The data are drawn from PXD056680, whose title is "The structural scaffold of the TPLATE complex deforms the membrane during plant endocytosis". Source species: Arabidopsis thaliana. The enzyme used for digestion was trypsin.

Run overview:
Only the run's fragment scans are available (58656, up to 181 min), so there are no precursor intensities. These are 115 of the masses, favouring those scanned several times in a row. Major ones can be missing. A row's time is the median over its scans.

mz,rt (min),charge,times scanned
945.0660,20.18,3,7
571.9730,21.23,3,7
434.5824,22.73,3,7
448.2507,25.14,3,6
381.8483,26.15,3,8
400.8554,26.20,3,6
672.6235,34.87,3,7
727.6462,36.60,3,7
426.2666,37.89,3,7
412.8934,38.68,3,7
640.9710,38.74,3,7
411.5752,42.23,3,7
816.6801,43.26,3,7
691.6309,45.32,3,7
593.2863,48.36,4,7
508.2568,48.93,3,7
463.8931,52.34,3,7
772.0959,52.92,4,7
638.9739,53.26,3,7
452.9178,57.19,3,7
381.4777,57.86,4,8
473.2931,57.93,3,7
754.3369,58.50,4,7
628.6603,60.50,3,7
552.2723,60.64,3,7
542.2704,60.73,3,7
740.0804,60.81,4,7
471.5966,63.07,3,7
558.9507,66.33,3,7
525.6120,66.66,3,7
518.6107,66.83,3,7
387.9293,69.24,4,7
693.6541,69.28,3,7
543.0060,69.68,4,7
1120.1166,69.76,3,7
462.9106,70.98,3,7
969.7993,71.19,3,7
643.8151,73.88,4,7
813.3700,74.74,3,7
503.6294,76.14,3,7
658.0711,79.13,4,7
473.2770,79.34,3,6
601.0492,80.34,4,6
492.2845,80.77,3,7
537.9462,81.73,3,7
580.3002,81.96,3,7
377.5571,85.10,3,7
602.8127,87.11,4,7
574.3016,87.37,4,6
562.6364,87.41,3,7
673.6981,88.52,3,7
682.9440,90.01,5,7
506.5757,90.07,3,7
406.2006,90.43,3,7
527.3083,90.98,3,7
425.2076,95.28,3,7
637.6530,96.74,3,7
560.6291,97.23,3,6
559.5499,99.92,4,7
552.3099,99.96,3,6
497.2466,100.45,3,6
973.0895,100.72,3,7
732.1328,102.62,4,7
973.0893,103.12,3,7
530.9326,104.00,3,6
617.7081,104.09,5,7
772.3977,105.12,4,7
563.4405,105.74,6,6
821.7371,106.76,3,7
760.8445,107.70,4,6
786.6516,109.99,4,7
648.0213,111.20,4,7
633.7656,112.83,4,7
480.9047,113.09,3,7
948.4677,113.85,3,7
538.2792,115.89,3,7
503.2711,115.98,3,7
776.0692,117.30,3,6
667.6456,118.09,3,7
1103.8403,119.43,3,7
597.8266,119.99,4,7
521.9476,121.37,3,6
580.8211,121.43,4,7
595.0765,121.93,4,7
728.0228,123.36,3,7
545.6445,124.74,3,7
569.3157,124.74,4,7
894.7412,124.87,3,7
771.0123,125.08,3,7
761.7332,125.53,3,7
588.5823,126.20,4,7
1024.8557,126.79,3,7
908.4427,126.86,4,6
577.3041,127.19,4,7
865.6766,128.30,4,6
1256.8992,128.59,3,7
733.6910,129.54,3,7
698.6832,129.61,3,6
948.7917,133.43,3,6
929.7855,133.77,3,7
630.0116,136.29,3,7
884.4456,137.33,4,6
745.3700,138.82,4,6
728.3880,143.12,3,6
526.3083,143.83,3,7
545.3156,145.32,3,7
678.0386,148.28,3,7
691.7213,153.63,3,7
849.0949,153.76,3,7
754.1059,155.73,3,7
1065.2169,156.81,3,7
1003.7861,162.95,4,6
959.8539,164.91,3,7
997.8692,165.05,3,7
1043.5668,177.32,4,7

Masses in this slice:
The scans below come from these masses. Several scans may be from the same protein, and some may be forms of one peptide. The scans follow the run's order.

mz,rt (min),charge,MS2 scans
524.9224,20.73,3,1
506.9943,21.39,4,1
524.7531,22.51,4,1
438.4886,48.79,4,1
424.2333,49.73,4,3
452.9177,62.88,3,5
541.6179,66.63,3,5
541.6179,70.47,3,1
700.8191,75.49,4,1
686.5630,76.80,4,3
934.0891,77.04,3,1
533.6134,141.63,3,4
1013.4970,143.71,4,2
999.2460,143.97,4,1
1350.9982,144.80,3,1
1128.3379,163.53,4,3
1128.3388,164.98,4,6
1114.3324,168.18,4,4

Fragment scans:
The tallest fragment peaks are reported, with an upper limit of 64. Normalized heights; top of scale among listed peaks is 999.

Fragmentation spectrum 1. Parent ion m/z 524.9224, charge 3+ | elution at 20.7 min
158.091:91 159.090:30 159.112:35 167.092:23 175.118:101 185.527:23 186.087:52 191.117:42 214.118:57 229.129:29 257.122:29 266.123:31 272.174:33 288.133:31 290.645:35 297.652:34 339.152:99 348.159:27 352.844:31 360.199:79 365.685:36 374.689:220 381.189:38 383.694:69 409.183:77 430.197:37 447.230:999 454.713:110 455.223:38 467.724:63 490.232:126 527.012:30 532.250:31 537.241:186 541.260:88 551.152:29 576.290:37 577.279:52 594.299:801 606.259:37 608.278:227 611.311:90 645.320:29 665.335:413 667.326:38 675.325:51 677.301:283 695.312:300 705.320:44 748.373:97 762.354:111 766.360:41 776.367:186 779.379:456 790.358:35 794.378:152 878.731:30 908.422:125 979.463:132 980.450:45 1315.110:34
Sequence: AAEHQASVNAFSNAR
Estimated confidence: 99%
Protein: hypothetical protein (AXX17_At5g56720, A0A178UDG0)
Matched peaks:
175.118  y1
360.199  y3
447.230  y4
594.299  y5
297.652  y5^2
665.335  y6
779.379  y7
409.183  b4
537.241  b5
608.278  b6
695.312  b7
348.159  b7^2
794.378  b8
908.422  b9
454.713  b9^2
979.463  b10
490.232  b10^2
158.091  y1-NH3
229.129  y2-NH3
576.290  y5-H2O
762.354  y7-NH3
381.189  y7-H2O^2
677.301  b7-H2O
339.152  b7-H2O^2
776.367  b8-H2O
186.087  int(NA)
214.118  int(VN)
266.123  int(HQ)

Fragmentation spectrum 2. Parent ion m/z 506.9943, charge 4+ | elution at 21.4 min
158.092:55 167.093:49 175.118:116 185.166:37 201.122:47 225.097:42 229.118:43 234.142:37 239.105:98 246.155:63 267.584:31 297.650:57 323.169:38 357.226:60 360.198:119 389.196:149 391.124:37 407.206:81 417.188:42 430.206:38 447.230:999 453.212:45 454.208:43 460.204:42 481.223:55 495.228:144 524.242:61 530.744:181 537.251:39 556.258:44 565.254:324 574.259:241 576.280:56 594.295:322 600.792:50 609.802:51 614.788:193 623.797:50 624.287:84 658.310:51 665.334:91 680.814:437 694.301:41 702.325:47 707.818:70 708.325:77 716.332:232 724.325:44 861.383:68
Compared with scan 1, this peptide measures about 452.20 Da heavier. Shared peaks include that scan's y1, y3, y4, y5, y5^2 and y6. Shifted by that mass, divided by the ion's charge: scan 1's b4 to 861.383 (b8 here), b7^2 to 574.259 (b11^2 here), b9^2 to 680.814 (b13^2 here), b10^2 to 716.332 (b14^2 here).
Sequence: VESHAAEHQASVNAFSNAR
Estimated confidence: 99%
Protein: hypothetical protein (AXX17_At5g56720, A0A178UDG0)
Matched peaks:
175.118  y1
246.155  y2
360.198  y3
447.230  y4
594.295  y5
297.650  y5^2
665.334  y6
229.118  b2
453.212  b4
524.242  b5
724.325  b7
861.383  b8
495.228  b9^2
530.744  b10^2
574.259  b11^2
623.797  b12^2
680.814  b13^2
454.208  b13^3
716.332  b14^2
158.092  y1-NH3
430.206  y4-NH3
576.280  y5-H2O
565.254  b11-H2O^2
614.788  b12-H2O^2
707.818  b14-NH3^2
201.122  a2
225.097  int(SH)
708.325  b14-NH3^2 13C

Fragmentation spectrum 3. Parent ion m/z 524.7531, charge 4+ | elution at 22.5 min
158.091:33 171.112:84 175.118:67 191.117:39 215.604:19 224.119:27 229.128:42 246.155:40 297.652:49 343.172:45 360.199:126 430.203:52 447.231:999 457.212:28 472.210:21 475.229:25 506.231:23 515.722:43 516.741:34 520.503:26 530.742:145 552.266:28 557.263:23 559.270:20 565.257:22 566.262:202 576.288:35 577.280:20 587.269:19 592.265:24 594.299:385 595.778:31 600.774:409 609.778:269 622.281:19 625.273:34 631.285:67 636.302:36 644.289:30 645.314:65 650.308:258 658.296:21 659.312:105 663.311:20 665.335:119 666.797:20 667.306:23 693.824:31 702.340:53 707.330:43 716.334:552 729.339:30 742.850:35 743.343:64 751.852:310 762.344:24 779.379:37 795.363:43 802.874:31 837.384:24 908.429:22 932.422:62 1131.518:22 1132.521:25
Relative to scan 2, the neutral mass is about 71.04 Da heavier. The peaks in common include that scan's y1, y2, y3, y4, y5, y5^2 and y6. Shifted by that mass, divided by the ion's charge: that scan's b7 to 795.363 (b8 here), b8 to 932.422 (b9 here), b9^2 to 530.742 (b10^2 here), b10^2 to 566.262 (b11^2 here), b11^2 to 609.778 (b12^2 here).
Sequence: AVESHAAEHQASVNAFSNAR
Estimated confidence: 99%
Protein: hypothetical protein (AXX17_At5g56720, A0A178UDG0)
Matched peaks:
175.118  y1
246.155  y2
360.199  y3
447.231  y4
224.119  y4^2
594.299  y5
297.652  y5^2
665.335  y6
779.379  y7
171.112  b2
795.363  b8
932.422  b9
530.742  b10^2
1131.518  b11
566.262  b11^2
609.778  b12^2
659.312  b13^2
716.334  b14^2
751.852  b15^2
158.091  y1-NH3
229.128  y2-NH3
343.172  y3-NH3
430.203  y4-NH3
215.604  y4-NH3^2
576.288  y5-H2O
506.231  b5-H2O
600.774  b12-H2O^2
650.308  b13-H2O^2
707.330  b14-H2O^2
742.850  b15-H2O^2
743.343  b15-NH3^2
1132.521  b11 13C

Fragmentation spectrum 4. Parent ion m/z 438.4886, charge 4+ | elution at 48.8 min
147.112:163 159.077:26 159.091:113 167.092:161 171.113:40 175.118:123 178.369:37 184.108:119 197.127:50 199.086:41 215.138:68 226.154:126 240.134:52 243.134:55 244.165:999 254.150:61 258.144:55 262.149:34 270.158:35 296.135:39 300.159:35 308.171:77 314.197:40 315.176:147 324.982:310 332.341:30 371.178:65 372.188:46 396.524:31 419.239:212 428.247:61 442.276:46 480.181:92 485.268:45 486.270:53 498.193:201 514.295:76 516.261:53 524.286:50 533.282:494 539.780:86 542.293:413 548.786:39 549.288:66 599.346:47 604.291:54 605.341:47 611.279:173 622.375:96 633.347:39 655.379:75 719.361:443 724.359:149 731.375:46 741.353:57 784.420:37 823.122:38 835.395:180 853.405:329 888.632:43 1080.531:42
Sequence: KEGLGGLELLHTSD(+57.02)PK
Estimated confidence: 55%
Close rivals: KEGLGGLELLH(+57.02)TSDPK - 15%; other - 30%
Same sequence; the site is what is uncertain.
Protein: hypothetical protein (AXX17_At5g56720, A0A178UDG0), if the peptide is right
Matched peaks (best match):
147.112  y1
244.165  y2
604.291  y5
741.353  y6
371.178  y6^2
548.786  y9^2
258.144  b2
428.247  b4
485.268  b5
542.293  b6
655.379  b7
784.420  b8
226.154  y2-H2O
539.780  y9-H2O^2
240.134  b2-H2O
524.286  b6-H2O
514.295  a6
498.193  int(HTSD(+57.02))

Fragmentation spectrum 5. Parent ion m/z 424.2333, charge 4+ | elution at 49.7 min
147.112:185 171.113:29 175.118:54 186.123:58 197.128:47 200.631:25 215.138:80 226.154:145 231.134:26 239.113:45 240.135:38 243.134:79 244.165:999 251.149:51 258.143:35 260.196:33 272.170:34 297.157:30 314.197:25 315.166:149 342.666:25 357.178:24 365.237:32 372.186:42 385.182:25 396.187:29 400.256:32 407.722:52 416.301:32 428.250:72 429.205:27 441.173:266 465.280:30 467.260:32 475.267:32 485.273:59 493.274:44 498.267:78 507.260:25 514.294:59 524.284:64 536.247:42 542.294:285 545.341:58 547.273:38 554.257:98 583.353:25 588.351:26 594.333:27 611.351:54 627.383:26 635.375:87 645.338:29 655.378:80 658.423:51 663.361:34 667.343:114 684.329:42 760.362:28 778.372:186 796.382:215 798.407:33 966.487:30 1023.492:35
Sequence: KEGLGGLELLHTSDPK
Estimated confidence: 99%
Protein: hypothetical protein (AXX17_At5g56720, A0A178UDG0)
Matched peaks:
147.112  y1
244.165  y2
547.273  y5
684.329  y6
342.666  y6^2
258.143  b2
315.166  b3
428.250  b4
485.273  b5
542.294  b6
655.378  b7
226.154  y2-H2O
429.205  y4-NH3
240.135  b2-H2O
297.157  b3-H2O
467.260  b5-H2O
524.284  b6-H2O
400.256  a4
514.294  a6
627.383  a7
171.113  int(GL)
215.138  int(LE-CO)
239.113  int(HT)
243.134  int(LE)
251.149  int(LH)
357.178  int(EGLG)
441.173  int(HTSD)
465.280  int(LLHT)
493.274  int(ELLH)

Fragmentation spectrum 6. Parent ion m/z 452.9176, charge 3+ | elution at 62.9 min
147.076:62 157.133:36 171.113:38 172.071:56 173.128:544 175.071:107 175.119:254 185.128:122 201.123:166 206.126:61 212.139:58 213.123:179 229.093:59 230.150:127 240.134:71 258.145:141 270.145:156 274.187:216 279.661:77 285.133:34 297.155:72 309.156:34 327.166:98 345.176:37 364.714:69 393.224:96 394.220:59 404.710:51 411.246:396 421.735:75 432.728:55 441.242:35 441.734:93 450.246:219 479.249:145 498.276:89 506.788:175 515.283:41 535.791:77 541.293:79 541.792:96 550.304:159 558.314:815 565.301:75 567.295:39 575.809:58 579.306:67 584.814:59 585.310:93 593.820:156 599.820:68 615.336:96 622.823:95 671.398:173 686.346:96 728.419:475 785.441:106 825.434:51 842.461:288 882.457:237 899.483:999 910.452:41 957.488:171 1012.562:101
Sequence: (+57.02)-ISSLGNGLFHVR
Estimated confidence: 90%
Protein: hypothetical protein (AXX17_At5g56720, A0A178UDG0)
Matched peaks:
175.119  y1
274.187  y2
411.246  y3
206.126  y3^2
558.314  y4
279.661  y4^2
671.398  y5
728.419  y6
364.714  y6^2
842.461  y7
421.735  y7^2
899.483  y8
450.246  y8^2
1012.562  y9
506.788  y9^2
550.304  y10^2
593.820  y11^2
171.113  b1
258.145  b2
345.176  b3
515.283  b5
686.346  b7
394.220  y3-NH3
541.293  y4-NH3
825.434  y7-NH3
882.457  y8-NH3
441.734  y8-NH3^2
498.276  y9-NH3^2
541.792  y10-NH3^2
584.814  y11-H2O^2
585.310  y11-NH3^2
240.134  b2-H2O
327.166  b3-H2O
230.150  a2
147.076  int(SS-CO)
172.071  int(GN)
173.128  int(SL-CO)
175.071  int(SS)
201.123  int(SL)
229.093  int(GNG)
285.133  int(FH)

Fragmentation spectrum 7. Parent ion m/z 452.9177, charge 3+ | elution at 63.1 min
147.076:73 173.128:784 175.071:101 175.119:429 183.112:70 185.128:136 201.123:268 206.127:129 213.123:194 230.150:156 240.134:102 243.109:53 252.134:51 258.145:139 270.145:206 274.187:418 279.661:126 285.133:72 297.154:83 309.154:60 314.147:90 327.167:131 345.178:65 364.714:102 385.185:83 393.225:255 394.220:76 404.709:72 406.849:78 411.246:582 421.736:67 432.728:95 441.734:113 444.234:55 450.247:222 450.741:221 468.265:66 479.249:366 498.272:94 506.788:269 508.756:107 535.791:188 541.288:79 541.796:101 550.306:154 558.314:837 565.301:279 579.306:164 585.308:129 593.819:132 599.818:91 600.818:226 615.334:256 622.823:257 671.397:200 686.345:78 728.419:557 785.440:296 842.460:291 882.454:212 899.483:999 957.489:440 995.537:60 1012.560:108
Same precursor as scan 6 and at about the same time. Recurring here: scan 6's y7, y7^2, y8, y8^2, y9, y9^2, y10^2 and y11^2.
Sequence: (+57.02)-ISSLGNGLFHVR
Estimated confidence: 90%
Protein: hypothetical protein (AXX17_At5g56720, A0A178UDG0)
Matched peaks:
175.119  y1
274.187  y2
411.246  y3
206.127  y3^2
558.314  y4
279.661  y4^2
671.397  y5
728.419  y6
364.714  y6^2
842.460  y7
421.736  y7^2
899.483  y8
450.247  y8^2
1012.560  y9
506.788  y9^2
550.306  y10^2
593.819  y11^2
258.145  b2
345.178  b3
686.345  b7
394.220  y3-NH3
541.288  y4-NH3
882.454  y8-NH3
441.734  y8-NH3^2
995.537  y9-NH3
498.272  y9-NH3^2
541.796  y10-NH3^2
585.308  y11-NH3^2
240.134  b2-H2O
327.167  b3-H2O
230.150  a2
147.076  int(SS-CO)
173.128  int(SL-CO)
175.071  int(SS)
183.112  int(SL-H2O)
201.123  int(SL)
285.133  int(FH)

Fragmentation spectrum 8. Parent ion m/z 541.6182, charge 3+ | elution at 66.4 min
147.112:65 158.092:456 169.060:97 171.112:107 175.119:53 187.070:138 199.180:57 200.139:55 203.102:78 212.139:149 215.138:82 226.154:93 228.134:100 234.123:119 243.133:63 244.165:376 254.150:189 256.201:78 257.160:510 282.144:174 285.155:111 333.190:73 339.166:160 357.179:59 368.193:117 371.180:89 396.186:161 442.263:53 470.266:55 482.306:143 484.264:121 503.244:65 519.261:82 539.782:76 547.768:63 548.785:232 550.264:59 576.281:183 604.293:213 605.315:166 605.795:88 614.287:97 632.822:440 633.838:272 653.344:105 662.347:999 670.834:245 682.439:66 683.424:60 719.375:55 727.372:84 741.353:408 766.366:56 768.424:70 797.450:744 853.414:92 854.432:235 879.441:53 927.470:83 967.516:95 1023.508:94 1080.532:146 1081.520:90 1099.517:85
Against scan 5, this peptide measures about 71.07 Da lighter. Shared peaks include that scan's y1 and y2. Moved by the same mass: scan 5's b2 to 187.070, b4 to 357.179.
Sequence: EGLGGLELLHTSD(+57.02)PK
Estimated confidence: 70%
Close rivals: other - 30%
Protein: hypothetical protein (AXX17_At5g56720, A0A178UDG0), if the peptide is right
Matched peaks:
147.112  y1
244.165  y2
503.244  y4
604.293  y5
741.353  y6
371.180  y6^2
854.432  y7
967.516  y8
484.264  y8^2
548.785  y9^2
633.838  y11^2
662.347  y12^2
187.070  b2
357.179  b4
226.154  y2-H2O
539.782  y9-H2O^2
653.344  y12-H2O^2
169.060  b2-H2O
282.144  b3-H2O
339.166  b4-H2O
396.186  b5-H2O
171.112  int(GL)
215.138  int(LE-CO)
228.134  int(GLG)
243.133  int(LE)
285.155  int(GLGG)

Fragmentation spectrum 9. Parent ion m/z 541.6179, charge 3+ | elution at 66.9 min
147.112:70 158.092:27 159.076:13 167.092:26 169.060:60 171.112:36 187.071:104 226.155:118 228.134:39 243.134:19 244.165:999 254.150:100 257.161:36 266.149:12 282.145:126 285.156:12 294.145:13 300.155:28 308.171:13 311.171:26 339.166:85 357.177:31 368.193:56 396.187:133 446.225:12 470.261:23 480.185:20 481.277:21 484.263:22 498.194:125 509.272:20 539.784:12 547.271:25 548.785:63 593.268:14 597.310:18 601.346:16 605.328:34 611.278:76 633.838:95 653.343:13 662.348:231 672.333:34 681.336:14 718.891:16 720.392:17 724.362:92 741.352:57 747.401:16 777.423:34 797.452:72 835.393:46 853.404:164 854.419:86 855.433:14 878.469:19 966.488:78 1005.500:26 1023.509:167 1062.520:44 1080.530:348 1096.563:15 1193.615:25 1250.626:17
Against scan 5, this peptide measures about 71.07 Da lighter. Shared peaks include that scan's y1, y2 and y5. Shifted by that mass: that scan's b2 to 187.071, b4 to 357.177.
Sequence: EGLGGLELLH(+57.02)TSDPK
Estimated confidence: 90%
Protein: hypothetical protein (AXX17_At5g56720, A0A178UDG0)
Matched peaks:
147.112  y1
244.165  y2
446.225  y4
547.271  y5
741.352  y6
484.263  y8^2
1096.563  y9
548.785  y9^2
605.328  y10^2
633.838  y11^2
662.348  y12^2
718.891  y13^2
747.401  y14^2
187.071  b2
300.155  b3
357.177  b4
226.155  y2-H2O
539.784  y9-H2O^2
653.343  y12-H2O^2
169.060  b2-H2O
282.145  b3-H2O
339.166  b4-H2O
396.187  b5-H2O
509.272  b6-H2O
681.336  b13-H2O^2
159.076  a2
171.112  int(GL)
228.134  int(GLG)
243.134  int(LE)
285.156  int(GLGG)
308.171  int(LH(+57.02))
498.194  int(H(+57.02)TSD)

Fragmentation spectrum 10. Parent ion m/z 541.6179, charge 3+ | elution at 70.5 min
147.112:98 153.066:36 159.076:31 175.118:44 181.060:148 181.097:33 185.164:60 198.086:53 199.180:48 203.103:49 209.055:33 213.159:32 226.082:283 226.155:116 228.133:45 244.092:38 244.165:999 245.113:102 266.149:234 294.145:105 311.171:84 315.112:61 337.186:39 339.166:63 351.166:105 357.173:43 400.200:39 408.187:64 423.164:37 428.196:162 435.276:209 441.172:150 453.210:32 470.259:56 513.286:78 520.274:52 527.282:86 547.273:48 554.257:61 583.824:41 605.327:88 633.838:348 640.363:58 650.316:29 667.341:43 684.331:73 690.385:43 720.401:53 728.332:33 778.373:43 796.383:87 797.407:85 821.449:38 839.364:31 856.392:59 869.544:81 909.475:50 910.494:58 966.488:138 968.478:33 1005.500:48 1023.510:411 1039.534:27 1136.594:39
Sequence: E(+57.02)GLGGLELLHTSDPK
Estimated confidence: 35%
Close rivals: (+57.02)-EGLGGLELLHTSDPK - 35%; other - 30%
Same sequence; the site is what is uncertain.
Protein: hypothetical protein (AXX17_At5g56720, A0A178UDG0), if the peptide is right
Matched peaks (best match):
147.112  y1
244.165  y2
547.273  y5
684.331  y6
797.407  y7
910.494  y8
1039.534  y9
520.274  y9^2
605.327  y11^2
633.838  y12^2
690.385  y13^2
244.092  b2
357.173  b3
226.155  y2-H2O
226.082  b2-H2O
339.166  b3-H2O
453.210  b5-H2O
159.076  a1
228.133  int(GLG)
441.172  int(HTSD)

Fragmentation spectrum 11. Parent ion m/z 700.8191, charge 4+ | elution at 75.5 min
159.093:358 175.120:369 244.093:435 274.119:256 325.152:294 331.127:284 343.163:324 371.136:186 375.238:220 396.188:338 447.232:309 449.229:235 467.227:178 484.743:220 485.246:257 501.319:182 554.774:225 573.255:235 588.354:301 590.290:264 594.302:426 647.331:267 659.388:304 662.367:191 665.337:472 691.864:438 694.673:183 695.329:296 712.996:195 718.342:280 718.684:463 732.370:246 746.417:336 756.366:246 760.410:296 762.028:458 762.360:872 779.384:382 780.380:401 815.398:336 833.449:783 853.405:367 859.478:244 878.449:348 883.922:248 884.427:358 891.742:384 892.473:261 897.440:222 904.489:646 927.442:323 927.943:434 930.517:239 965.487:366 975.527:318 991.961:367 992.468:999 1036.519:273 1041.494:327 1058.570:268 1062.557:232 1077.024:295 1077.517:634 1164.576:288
Compared with scan 3, the neutral mass is about 704.26 Da heavier. The peaks in common include that scan's y1, y4, y5, y6 and y7.
Sequence: GADSWMAVESHAAEH(+57.02)QASVNAFSNAR
Estimated confidence: 50%
Close rivals: GADSWMAVESHAAE(+57.02)HQASVNAFSNAR - 15%; GADSWMAVESH(+57.02)AAEHQASVNAFSNAR - 10%; other - 25%
Same sequence; the site is what is uncertain.
Protein: hypothetical protein (AXX17_At5g56720, A0A178UDG0), if the peptide is right
Matched peaks (best match):
175.120  y1
447.232  y4
594.302  y5
665.337  y6
779.384  y7
878.449  y8
965.487  y9
1036.519  y10
1164.576  y11
815.398  y15^2
883.922  y16^2
927.442  y17^2
991.961  y18^2
1041.494  y19^2
694.673  y19^3
1077.024  y20^2
718.342  y20^3
762.028  y21^3
244.093  b3
331.127  b4
647.331  y6-H2O
762.360  y7-NH3
159.093  immonium W
884.427  y16^2 13C
927.943  y17^2 13C
1077.517  y20^2 13C

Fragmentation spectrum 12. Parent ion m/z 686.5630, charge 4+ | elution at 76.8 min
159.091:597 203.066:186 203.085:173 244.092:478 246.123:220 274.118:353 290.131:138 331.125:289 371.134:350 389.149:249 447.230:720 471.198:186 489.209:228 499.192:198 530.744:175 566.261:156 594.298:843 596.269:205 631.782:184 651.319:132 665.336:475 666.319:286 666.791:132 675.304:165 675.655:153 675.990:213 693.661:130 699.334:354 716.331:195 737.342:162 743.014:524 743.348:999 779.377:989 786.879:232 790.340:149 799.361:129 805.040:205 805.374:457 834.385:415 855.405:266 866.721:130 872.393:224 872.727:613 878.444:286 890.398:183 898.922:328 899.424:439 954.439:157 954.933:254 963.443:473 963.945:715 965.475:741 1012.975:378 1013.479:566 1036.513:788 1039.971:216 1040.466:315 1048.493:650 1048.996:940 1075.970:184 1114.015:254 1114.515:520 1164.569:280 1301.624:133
Relative to scan 3, the neutral mass is about 647.24 Da heavier. The peaks in common include scan 3's y4, y5, y6 and y7.
Sequence: GADSWMAVESHAAEHQASVNAFSNAR
Estimated confidence: 99%
Protein: hypothetical protein (AXX17_At5g56720, A0A178UDG0)
Matched peaks:
447.230  y4
594.298  y5
665.336  y6
779.377  y7
878.444  y8
965.475  y9
1036.513  y10
1164.569  y11
1301.624  y12
651.319  y12^2
786.879  y15^2
855.405  y16^2
898.922  y17^2
963.443  y18^2
1012.975  y19^2
675.655  y19^3
1048.493  y20^2
699.334  y20^3
1114.015  y21^2
743.014  y21^3
805.040  y22^3
872.393  y24^3
244.092  b3
331.125  b4
954.439  y18-H2O^2
954.933  y18-NH3^2
499.192  b5-H2O
203.066  int(DS)
203.085  int(MA)
246.123  int(SW-CO)
274.118  int(SW)
159.091  immonium W
675.990  y19^3 13C
743.348  y21^3 13C
805.374  y22^3 13C
872.727  y24^3 13C
899.424  y17^2 13C
963.945  y18^2 13C
1013.479  y19^2 13C
1048.996  y20^2 13C
1114.515  y21^2 13C

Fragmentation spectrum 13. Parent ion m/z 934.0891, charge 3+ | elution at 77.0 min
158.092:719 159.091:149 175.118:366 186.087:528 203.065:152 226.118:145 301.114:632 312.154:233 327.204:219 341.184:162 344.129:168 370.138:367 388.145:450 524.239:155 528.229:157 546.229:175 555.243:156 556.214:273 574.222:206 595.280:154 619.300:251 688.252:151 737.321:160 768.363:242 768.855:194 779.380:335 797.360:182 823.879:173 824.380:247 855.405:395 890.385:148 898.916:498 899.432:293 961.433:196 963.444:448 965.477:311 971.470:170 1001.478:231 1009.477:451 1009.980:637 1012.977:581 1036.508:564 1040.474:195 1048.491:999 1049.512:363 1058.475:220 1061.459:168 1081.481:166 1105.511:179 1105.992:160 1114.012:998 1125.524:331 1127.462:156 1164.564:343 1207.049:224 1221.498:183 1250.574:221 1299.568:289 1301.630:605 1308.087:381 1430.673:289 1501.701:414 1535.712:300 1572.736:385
Relative to scan 12, the neutral mass is about 57.02 Da heavier. Shared peaks include that scan's y11, y12, y16^2, y17^2, y18^2, y19^2, y20^2 and y21^2. Shifted by that mass: scan 12's b3 to 301.114, b4 to 388.145.
Sequence: (+57.02)-GADSWMAVESHAAEHQASVNAFSNAR
Estimated confidence: 75%
Close rivals: other - 25%
Protein: hypothetical protein (AXX17_At5g56720, A0A178UDG0), if the peptide is right
Matched peaks:
175.118  y1
779.380  y7
965.477  y9
1036.508  y10
1164.564  y11
1301.630  y12
1430.673  y13
1501.701  y14
1572.736  y15
855.405  y16^2
898.916  y17^2
963.444  y18^2
1012.977  y19^2
1048.491  y20^2
1114.012  y21^2
1207.049  y22^2
1250.574  y23^2
1308.087  y24^2
186.087  b2
301.114  b3
388.145  b4
574.222  b5
1105.511  y21-NH3^2
1299.568  y24-NH3^2
370.138  b4-H2O
556.214  b5-H2O
158.092  a2
546.229  a5
203.065  int(DS)
159.091  immonium W

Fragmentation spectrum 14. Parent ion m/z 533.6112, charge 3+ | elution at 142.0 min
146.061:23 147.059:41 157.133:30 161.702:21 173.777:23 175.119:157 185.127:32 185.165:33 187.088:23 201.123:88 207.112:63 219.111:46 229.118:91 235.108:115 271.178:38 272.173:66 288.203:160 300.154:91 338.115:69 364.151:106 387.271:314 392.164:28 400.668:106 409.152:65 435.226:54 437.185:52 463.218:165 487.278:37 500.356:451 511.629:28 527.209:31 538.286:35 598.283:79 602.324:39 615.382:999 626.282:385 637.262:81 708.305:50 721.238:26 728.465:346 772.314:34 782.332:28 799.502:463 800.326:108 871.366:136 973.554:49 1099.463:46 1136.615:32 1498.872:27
Sequence: none found

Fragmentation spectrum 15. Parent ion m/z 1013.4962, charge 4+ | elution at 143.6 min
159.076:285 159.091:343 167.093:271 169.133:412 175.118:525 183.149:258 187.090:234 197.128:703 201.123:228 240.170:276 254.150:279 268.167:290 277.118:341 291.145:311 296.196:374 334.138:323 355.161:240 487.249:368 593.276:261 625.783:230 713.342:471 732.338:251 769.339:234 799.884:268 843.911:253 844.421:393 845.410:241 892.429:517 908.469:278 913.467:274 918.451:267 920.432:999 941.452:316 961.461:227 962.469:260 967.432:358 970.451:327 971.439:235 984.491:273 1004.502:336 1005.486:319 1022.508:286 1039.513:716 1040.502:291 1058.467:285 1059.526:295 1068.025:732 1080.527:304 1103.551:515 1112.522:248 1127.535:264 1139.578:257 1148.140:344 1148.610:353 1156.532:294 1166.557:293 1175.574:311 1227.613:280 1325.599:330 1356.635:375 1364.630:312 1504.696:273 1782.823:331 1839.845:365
Sequence: FELPPETVAAGDEFAASLAPVVPESEQLK(+57.02)EEPEPENK
Estimated confidence: 10%
Close rivals: FELPPETVAAGDEFAASLAPVVPESE(+57.02)QLKEEPEPENK - 5%; FELPPETVAAGDEFAASLAPVVPE(+57.02)SEQLKEEPEPENK - 5%; FELPPETVAAGDEFAASLAPVVPESEQLKE(+57.02)EPEPENK - 5%; other - 75%
Same sequence; the site is what is uncertain.
Protein: hypothetical protein (AXX17_At5g56720, A0A178UDG0), if the peptide is right
Matched peaks (best match):
971.439  y8
1156.532  y9
1839.845  y15
920.432  y15^2
1068.025  y18^2
1103.551  y19^2
277.118  b2
487.249  b4
713.342  b6
913.467  b8
984.491  b9
1227.613  b12
1356.635  b13
187.090  y3-NH3^2
961.461  y16-NH3^2
1059.526  y18-NH3^2
268.167  int(APV)
296.196  int(PVV)

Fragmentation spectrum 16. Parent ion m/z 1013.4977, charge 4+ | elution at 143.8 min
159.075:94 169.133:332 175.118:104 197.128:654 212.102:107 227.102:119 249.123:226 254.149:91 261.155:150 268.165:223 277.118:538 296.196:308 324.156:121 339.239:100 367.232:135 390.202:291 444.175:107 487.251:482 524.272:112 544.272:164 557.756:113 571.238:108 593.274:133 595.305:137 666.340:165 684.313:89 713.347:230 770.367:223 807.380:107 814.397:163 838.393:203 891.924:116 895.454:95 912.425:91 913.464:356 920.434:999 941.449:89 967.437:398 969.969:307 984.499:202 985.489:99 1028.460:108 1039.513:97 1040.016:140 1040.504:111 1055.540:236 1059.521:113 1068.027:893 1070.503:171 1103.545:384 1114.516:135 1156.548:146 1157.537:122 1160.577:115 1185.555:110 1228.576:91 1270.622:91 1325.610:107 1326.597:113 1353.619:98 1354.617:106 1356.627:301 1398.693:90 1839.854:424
Sequence: no confident match

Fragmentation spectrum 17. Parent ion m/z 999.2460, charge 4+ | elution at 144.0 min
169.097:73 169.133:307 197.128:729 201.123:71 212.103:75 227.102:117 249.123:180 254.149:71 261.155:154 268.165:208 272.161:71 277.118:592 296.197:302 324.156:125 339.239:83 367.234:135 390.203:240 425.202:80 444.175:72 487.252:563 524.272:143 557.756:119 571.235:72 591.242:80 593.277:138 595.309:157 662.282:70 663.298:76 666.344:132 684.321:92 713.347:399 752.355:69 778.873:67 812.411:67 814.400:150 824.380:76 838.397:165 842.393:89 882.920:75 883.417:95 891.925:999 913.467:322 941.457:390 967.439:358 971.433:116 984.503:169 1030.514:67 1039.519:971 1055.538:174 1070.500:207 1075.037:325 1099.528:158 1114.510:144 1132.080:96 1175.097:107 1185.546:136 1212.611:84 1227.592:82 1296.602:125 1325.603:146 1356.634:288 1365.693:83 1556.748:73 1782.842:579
Sequence: FELPPETVAAGDEFAASLAPVVPESEQLKEEPEPENK
Estimated confidence: 99%
Protein: hypothetical protein (AXX17_At5g56720, A0A178UDG0)
Matched peaks:
261.155  y2
842.393  y7
971.433  y8
1099.528  y9
1212.611  y10
1556.748  y13
778.873  y13^2
1782.842  y15
891.925  y15^2
941.457  y16^2
1039.519  y18^2
1075.037  y19^2
1175.097  y21^2
277.118  b2
390.203  b3
487.252  b4
713.347  b6
814.400  b7
913.467  b8
984.503  b9
1055.538  b10
1227.592  b12
1356.634  b13
824.380  y7-H2O
882.920  y15-H2O^2
883.417  y15-NH3^2
1030.514  y18-H2O^2
249.123  a2
169.097  int(AP)
169.133  int(PV-CO)
197.128  int(PV)
201.123  int(TV)
227.102  int(PE)
254.149  int(TVA-H2O)
268.165  int(APV)
272.161  int(TVA)
296.197  int(PVV)
324.156  int(PPE)
367.234  int(APVV)
425.202  int(PPET)
524.272  int(PPETV)
571.235  int(PESEQ)
595.309  int(PPETVA)
684.321  int(PESEQL)

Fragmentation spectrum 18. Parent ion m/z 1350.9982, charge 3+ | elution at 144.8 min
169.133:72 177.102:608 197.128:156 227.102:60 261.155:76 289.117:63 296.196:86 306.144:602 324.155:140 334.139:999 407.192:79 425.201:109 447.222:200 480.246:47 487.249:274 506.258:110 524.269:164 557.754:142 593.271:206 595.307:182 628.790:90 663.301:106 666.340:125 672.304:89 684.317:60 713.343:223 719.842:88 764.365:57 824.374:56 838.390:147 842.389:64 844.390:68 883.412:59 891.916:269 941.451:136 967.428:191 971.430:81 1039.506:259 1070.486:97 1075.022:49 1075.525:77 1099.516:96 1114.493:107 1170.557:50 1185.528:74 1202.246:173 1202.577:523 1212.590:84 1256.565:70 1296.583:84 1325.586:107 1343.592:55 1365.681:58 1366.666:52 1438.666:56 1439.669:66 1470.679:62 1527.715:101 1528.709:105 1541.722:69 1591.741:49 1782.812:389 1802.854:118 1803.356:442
Sequence: (+57.02)-FELPPETVAAGDEFAASLAPVVPESEQLKEEPEPENK
Estimated confidence: 30%
Close rivals: FE(+57.02)LPPETVAAGDEFAASLAPVVPESEQLKEEPEPENK - 5%; other - 65%
Same sequence; the site is what is uncertain.
Protein: hypothetical protein (AXX17_At5g56720, A0A178UDG0), if the peptide is right
Matched peaks (best match):
261.155  y2
487.249  y4
713.343  y6
842.389  y7
971.430  y8
1099.516  y9
1212.590  y10
1782.812  y15
891.916  y15^2
941.451  y16^2
1039.506  y18^2
1075.022  y19^2
1802.854  y34^2
1202.246  y34^3
334.139  b2
447.222  b3
824.374  y7-H2O
883.412  y15-NH3^2
177.102  a1
306.144  a2
169.133  int(PV-CO)
197.128  int(PV)
227.102  int(PE)
296.196  int(PVV)
324.155  int(PPE)
425.201  int(PPET)
524.269  int(PPETV)
595.307  int(PPETVA)
684.317  int(PESEQL)
1075.525  y19^2 13C
1202.577  y34^3 13C
1803.356  y34^2 13C

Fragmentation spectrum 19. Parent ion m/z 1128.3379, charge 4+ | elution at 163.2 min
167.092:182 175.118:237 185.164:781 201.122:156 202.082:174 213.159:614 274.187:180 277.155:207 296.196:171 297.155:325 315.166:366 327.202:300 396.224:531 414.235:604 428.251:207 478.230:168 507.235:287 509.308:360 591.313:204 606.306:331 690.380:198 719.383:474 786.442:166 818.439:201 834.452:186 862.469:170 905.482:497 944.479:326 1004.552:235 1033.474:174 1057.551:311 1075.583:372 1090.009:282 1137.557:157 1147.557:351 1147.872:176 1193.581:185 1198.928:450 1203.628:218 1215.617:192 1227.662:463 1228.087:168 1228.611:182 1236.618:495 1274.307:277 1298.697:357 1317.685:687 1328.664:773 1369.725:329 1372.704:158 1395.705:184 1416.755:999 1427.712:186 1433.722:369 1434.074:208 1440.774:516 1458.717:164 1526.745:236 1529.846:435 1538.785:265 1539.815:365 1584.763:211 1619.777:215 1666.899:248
Sequence: LVNSIYILGVTVADH(+57.02)DNSINVFEC(+57.02)IHIVNQAVSVIVTAC(+57.02)R
Estimated confidence: 35%
Close rivals: LVNSIYILGVTVADHDNSINVFEC(+57.02)IH(+57.02)IVNQAVSVIVTAC(+57.02)R - 25%; LVNSIYILGVTVADHDNSINVFE(+57.02)C(+57.02)IHIVNQAVSVIVTAC(+57.02)R - 10%; other - 30%
Same sequence; the site is what is uncertain.
Protein: hypothetical protein (AXX17_At5g56720, A0A178UDG0), if the peptide is right
Matched peaks (best match):
175.118  y1
507.235  y4
606.306  y5
719.383  y6
905.482  y8
1004.552  y9
1075.583  y10
1203.628  y11
1317.685  y12
1416.755  y13
1529.846  y14
1666.899  y15
1526.745  y26^2
1619.777  y28^2
1198.928  y32^3
1236.618  y33^3
1274.307  y34^3
1328.664  y35^3
213.159  b2
327.202  b3
414.235  b4
690.380  b6
396.224  b4-H2O
509.308  b5-H2O
786.442  b7-NH3
818.439  b15-NH3^2
1538.785  b27-H2O^2
185.164  a2
201.122  int(SI)
202.082  int(NS)
277.155  int(IY)
297.155  int(NSI-H2O)
315.166  int(NSI)
478.230  int(NSIY)

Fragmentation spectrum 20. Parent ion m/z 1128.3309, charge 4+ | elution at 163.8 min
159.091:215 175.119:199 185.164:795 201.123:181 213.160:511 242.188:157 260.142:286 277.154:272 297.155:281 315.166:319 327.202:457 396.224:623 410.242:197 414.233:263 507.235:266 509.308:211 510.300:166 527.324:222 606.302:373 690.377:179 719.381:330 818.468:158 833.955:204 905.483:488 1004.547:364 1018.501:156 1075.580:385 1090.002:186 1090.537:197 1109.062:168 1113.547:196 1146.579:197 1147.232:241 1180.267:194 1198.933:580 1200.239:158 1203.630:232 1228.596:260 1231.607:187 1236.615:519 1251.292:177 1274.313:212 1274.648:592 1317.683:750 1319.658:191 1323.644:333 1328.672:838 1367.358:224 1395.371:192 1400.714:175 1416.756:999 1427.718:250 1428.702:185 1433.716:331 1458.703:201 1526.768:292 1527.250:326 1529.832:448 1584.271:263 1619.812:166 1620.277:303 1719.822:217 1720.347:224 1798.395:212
Sequence: LVNSIYILGVTVADH(+57.02)DNSINVFEC(+57.02)IHIVNQAVSVIVTAC(+57.02)R
Estimated confidence: 15%
Close rivals: LVNSIYILGVTVADHDNSINVFE(+57.02)C(+57.02)IHIVNQAVSVIVTAC(+57.02)R - 10%; other - 75%
Same sequence; the site is what is uncertain.
Protein: hypothetical protein (AXX17_At5g56720, A0A178UDG0), if the peptide is right
Matched peaks (best match):
175.119  y1
507.235  y4
606.302  y5
719.381  y6
818.468  y7
905.483  y8
1004.547  y9
1075.580  y10
1203.630  y11
1317.683  y12
1416.756  y13
1529.832  y14
833.955  y15^2
1526.768  y26^2
1584.271  y27^2
1619.812  y28^2
1719.822  y30^2
1198.933  y32^3
1236.615  y33^3
1274.313  y34^3
1328.672  y35^3
1395.371  y37^3
213.160  b2
327.202  b3
414.233  b4
527.324  b5
690.377  b6
1231.607  b33^3
396.224  b4-H2O
509.308  b5-H2O
510.300  b5-NH3
185.164  a2
201.123  int(SI)
277.154  int(IY)
297.155  int(NSI-H2O)
315.166  int(NSI)
1274.648  y34^3 13C

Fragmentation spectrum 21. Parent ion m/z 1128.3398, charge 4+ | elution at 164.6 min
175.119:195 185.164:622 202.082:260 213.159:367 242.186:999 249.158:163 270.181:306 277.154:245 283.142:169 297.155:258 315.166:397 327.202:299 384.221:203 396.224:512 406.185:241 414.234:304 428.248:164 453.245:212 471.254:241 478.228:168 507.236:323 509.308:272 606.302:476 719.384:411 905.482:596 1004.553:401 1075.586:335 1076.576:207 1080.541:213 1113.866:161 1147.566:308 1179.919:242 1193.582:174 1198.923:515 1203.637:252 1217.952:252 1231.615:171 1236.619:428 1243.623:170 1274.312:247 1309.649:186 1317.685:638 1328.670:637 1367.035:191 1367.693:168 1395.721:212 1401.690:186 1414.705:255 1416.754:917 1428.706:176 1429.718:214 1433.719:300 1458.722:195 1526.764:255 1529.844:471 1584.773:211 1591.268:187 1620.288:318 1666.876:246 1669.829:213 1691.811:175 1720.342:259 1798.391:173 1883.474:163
Sequence: LVNSIYILGVTVADH(+57.02)DNSINVFEC(+57.02)IHIVNQAVSVIVTAC(+57.02)R
Estimated confidence: 25%
Close rivals: LVNSIYILGVTVADHDNSINVFEC(+57.02)IH(+57.02)IVNQAVSVIVTAC(+57.02)R - 20%; LVNSIYILGVTVADHDNSINVFE(+57.02)C(+57.02)IHIVNQAVSVIVTAC(+57.02)R - 10%; other - 45%
Same sequence; the site is what is uncertain.
Protein: hypothetical protein (AXX17_At5g56720, A0A178UDG0), if the peptide is right
Matched peaks (best match):
175.119  y1
406.185  y3
507.236  y4
606.302  y5
719.384  y6
905.482  y8
453.245  y8^2
1004.553  y9
1075.586  y10
1203.637  y11
1317.685  y12
1416.754  y13
1529.844  y14
1666.876  y15
1429.718  y25^2
1526.764  y26^2
1179.919  y31^3
1198.923  y32^3
1236.619  y33^3
1274.312  y34^3
1328.670  y35^3
213.159  b2
327.202  b3
414.234  b4
1231.615  b33^3
396.224  b4-H2O
509.308  b5-H2O
185.164  a2
202.082  int(NS)
249.158  int(IY-CO)
270.181  int(LGV)
277.154  int(IY)
297.155  int(NSI-H2O)
315.166  int(NSI)
478.228  int(NSIY)

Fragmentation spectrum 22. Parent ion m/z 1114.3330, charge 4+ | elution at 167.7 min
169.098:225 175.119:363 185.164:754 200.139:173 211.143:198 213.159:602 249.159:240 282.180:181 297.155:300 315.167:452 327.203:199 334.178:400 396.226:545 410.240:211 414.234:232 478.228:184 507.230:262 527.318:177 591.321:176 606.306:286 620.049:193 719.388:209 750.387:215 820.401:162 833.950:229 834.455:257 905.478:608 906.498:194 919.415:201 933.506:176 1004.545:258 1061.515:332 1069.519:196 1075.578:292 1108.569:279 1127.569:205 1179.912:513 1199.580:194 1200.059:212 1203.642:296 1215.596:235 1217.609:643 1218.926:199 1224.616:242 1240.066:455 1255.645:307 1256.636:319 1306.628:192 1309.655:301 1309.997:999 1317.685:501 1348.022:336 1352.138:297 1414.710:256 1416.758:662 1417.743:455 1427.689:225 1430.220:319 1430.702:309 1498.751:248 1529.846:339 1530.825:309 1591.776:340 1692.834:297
Sequence: LVNSIYILGVTVADHDNSINVFEC(+57.02)IHIVNQAVSVIVTAC(+57.02)R picked at isotope +1
Estimated confidence: 65%
Close rivals: LVNSIYILGVTVADHDNSIN(+0.98)VFEC(+57.02)IHIVNQAVSVIVTAC(+57.02)R - 15%; LVNSIYILGVTVADHDN(+0.98)SINVFEC(+57.02)IHIVNQAVSVIVTAC(+57.02)R - 10%
Protein: hypothetical protein (AXX17_At5g56720, A0A178UDG0)
Matched peaks (best match):
175.119  y1
507.230  y4
606.306  y5
719.388  y6
905.478  y8
1004.545  y9
1075.578  y10
1203.642  y11
1317.685  y12
1416.758  y13
1529.846  y14
833.950  y15^2
1108.569  y19^2
1179.912  y32^3
1217.609  y33^3
1309.655  y35^3
213.159  b2
327.203  b3
414.234  b4
527.318  b5
396.226  b4-H2O
185.164  a2
297.155  int(NSI-H2O)
315.167  int(NSI)
478.228  int(NSIY)
834.455  y15^2 13C
1309.997  y35^3 13C

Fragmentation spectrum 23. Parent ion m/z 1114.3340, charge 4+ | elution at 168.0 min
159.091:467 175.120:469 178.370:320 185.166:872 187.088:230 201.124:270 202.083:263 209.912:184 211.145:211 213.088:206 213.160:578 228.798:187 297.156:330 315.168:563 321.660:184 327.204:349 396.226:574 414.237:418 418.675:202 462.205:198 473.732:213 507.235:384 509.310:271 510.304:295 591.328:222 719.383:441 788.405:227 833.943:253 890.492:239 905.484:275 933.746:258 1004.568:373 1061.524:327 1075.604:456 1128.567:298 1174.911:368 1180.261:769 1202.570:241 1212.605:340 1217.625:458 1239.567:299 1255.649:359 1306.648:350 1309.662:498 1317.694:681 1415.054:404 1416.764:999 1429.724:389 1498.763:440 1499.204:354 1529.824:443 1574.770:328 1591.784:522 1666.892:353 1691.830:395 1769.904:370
Sequence: LVNSIYILGVTVADHDNSINVFEC(+57.02)IHIVNQAVSVIVTAC(+57.02)R picked at isotope +1
Estimated confidence: 70%
Close rivals: LVNSIYILGVTVADHDN(+0.98)SINVFEC(+57.02)IHIVNQAVSVIVTAC(+57.02)R - 10%; LVNSIYILGVTVADHDNSIN(+0.98)VFEC(+57.02)IHIVNQAVSVIVTAC(+57.02)R - 10%; other - 10%
Protein: hypothetical protein (AXX17_At5g56720, A0A178UDG0)
Matched peaks (best match):
175.120  y1
507.235  y4
719.383  y6
905.484  y8
1004.568  y9
1075.604  y10
1317.694  y12
1416.764  y13
1529.824  y14
1666.892  y15
833.943  y15^2
890.492  y16^2
1429.724  y25^2
1217.625  y33^3
1309.662  y35^3
213.160  b2
327.204  b3
414.237  b4
1212.605  b33^3
1306.648  y23-NH3^2
396.226  b4-H2O
509.310  b5-H2O
1061.524  b20-NH3^2
185.166  a2
201.124  int(SI)
202.083  int(NS)
297.156  int(NSI-H2O)
315.168  int(NSI)

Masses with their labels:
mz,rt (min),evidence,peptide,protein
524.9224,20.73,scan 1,AAEHQASVNAFSNAR,hypothetical protein (A0A178UDG0)
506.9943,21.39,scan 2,VESHAAEHQASVNAFSNAR,hypothetical protein (A0A178UDG0)
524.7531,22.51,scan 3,AVESHAAEHQASVNAFSNAR,hypothetical protein (A0A178UDG0)
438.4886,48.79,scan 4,KEGLGGLELLHTSD(+57.02)PK (uncertain),"hypothetical protein (A0A178UDG0), if the peptide is right"
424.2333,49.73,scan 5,KEGLGGLELLHTSDPK,hypothetical protein (A0A178UDG0)
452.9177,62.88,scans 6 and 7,(+57.02)-ISSLGNGLFHVR,hypothetical protein (A0A178UDG0)
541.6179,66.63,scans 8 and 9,EGLGGLELLH(+57.02)TSDPK,hypothetical protein (A0A178UDG0)
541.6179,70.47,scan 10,E(+57.02)GLGGLELLHTSDPK (only a guess),"hypothetical protein (A0A178UDG0), if the peptide is right"
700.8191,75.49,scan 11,GADSWMAVESHAAEH(+57.02)QASVNAFSNAR (uncertain),"hypothetical protein (A0A178UDG0), if the peptide is right"
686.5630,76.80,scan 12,GADSWMAVESHAAEHQASVNAFSNAR,hypothetical protein (A0A178UDG0)
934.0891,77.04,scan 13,(+57.02)-GADSWMAVESHAAEHQASVNAFSNAR (uncertain),"hypothetical protein (A0A178UDG0), if the peptide is right"
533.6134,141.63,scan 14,unassigned,-
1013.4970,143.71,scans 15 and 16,FELPPETVAAGDEFAASLAPVVPESEQLK(+57.02)EEPEPENK (only a guess),"hypothetical protein (A0A178UDG0), if the peptide is right"
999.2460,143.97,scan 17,FELPPETVAAGDEFAASLAPVVPESEQLKEEPEPENK,hypothetical protein (A0A178UDG0)
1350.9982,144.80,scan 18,(+57.02)-FELPPETVAAGDEFAASLAPVVPESEQLKEEPEPENK (only a guess),"hypothetical protein (A0A178UDG0), if the peptide is right"
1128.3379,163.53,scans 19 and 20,LVNSIYILGVTVADH(+57.02)DNSINVFEC(+57.02)IHIVNQAVSVIVTAC(+57.02)R (only a guess),"hypothetical protein (A0A178UDG0), if the peptide is right"
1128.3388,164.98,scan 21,LVNSIYILGVTVADH(+57.02)DNSINVFEC(+57.02)IHIVNQAVSVIVTAC(+57.02)R (only a guess),"hypothetical protein (A0A178UDG0), if the peptide is right"
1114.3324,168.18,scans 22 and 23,LVNSIYILGVTVADHDNSINVFEC(+57.02)IHIVNQAVSVIVTAC(+57.02)R picked at isotope +1 (modification uncertain),hypothetical protein (A0A178UDG0)

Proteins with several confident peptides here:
- Scans 1, 2, 3, 5, 6, 7, 9, 12, 17, 22 and 23: 9 peptides of hypothetical protein (AXX17_At5g56720, A0A178UDG0). These scans cover residues 109-148, 208-270, 373-388 and 474-485 of its 646 residues. Scans 4, 8, 10, 11, 13, 15, 18, 19, 20 and 21 may belong here too.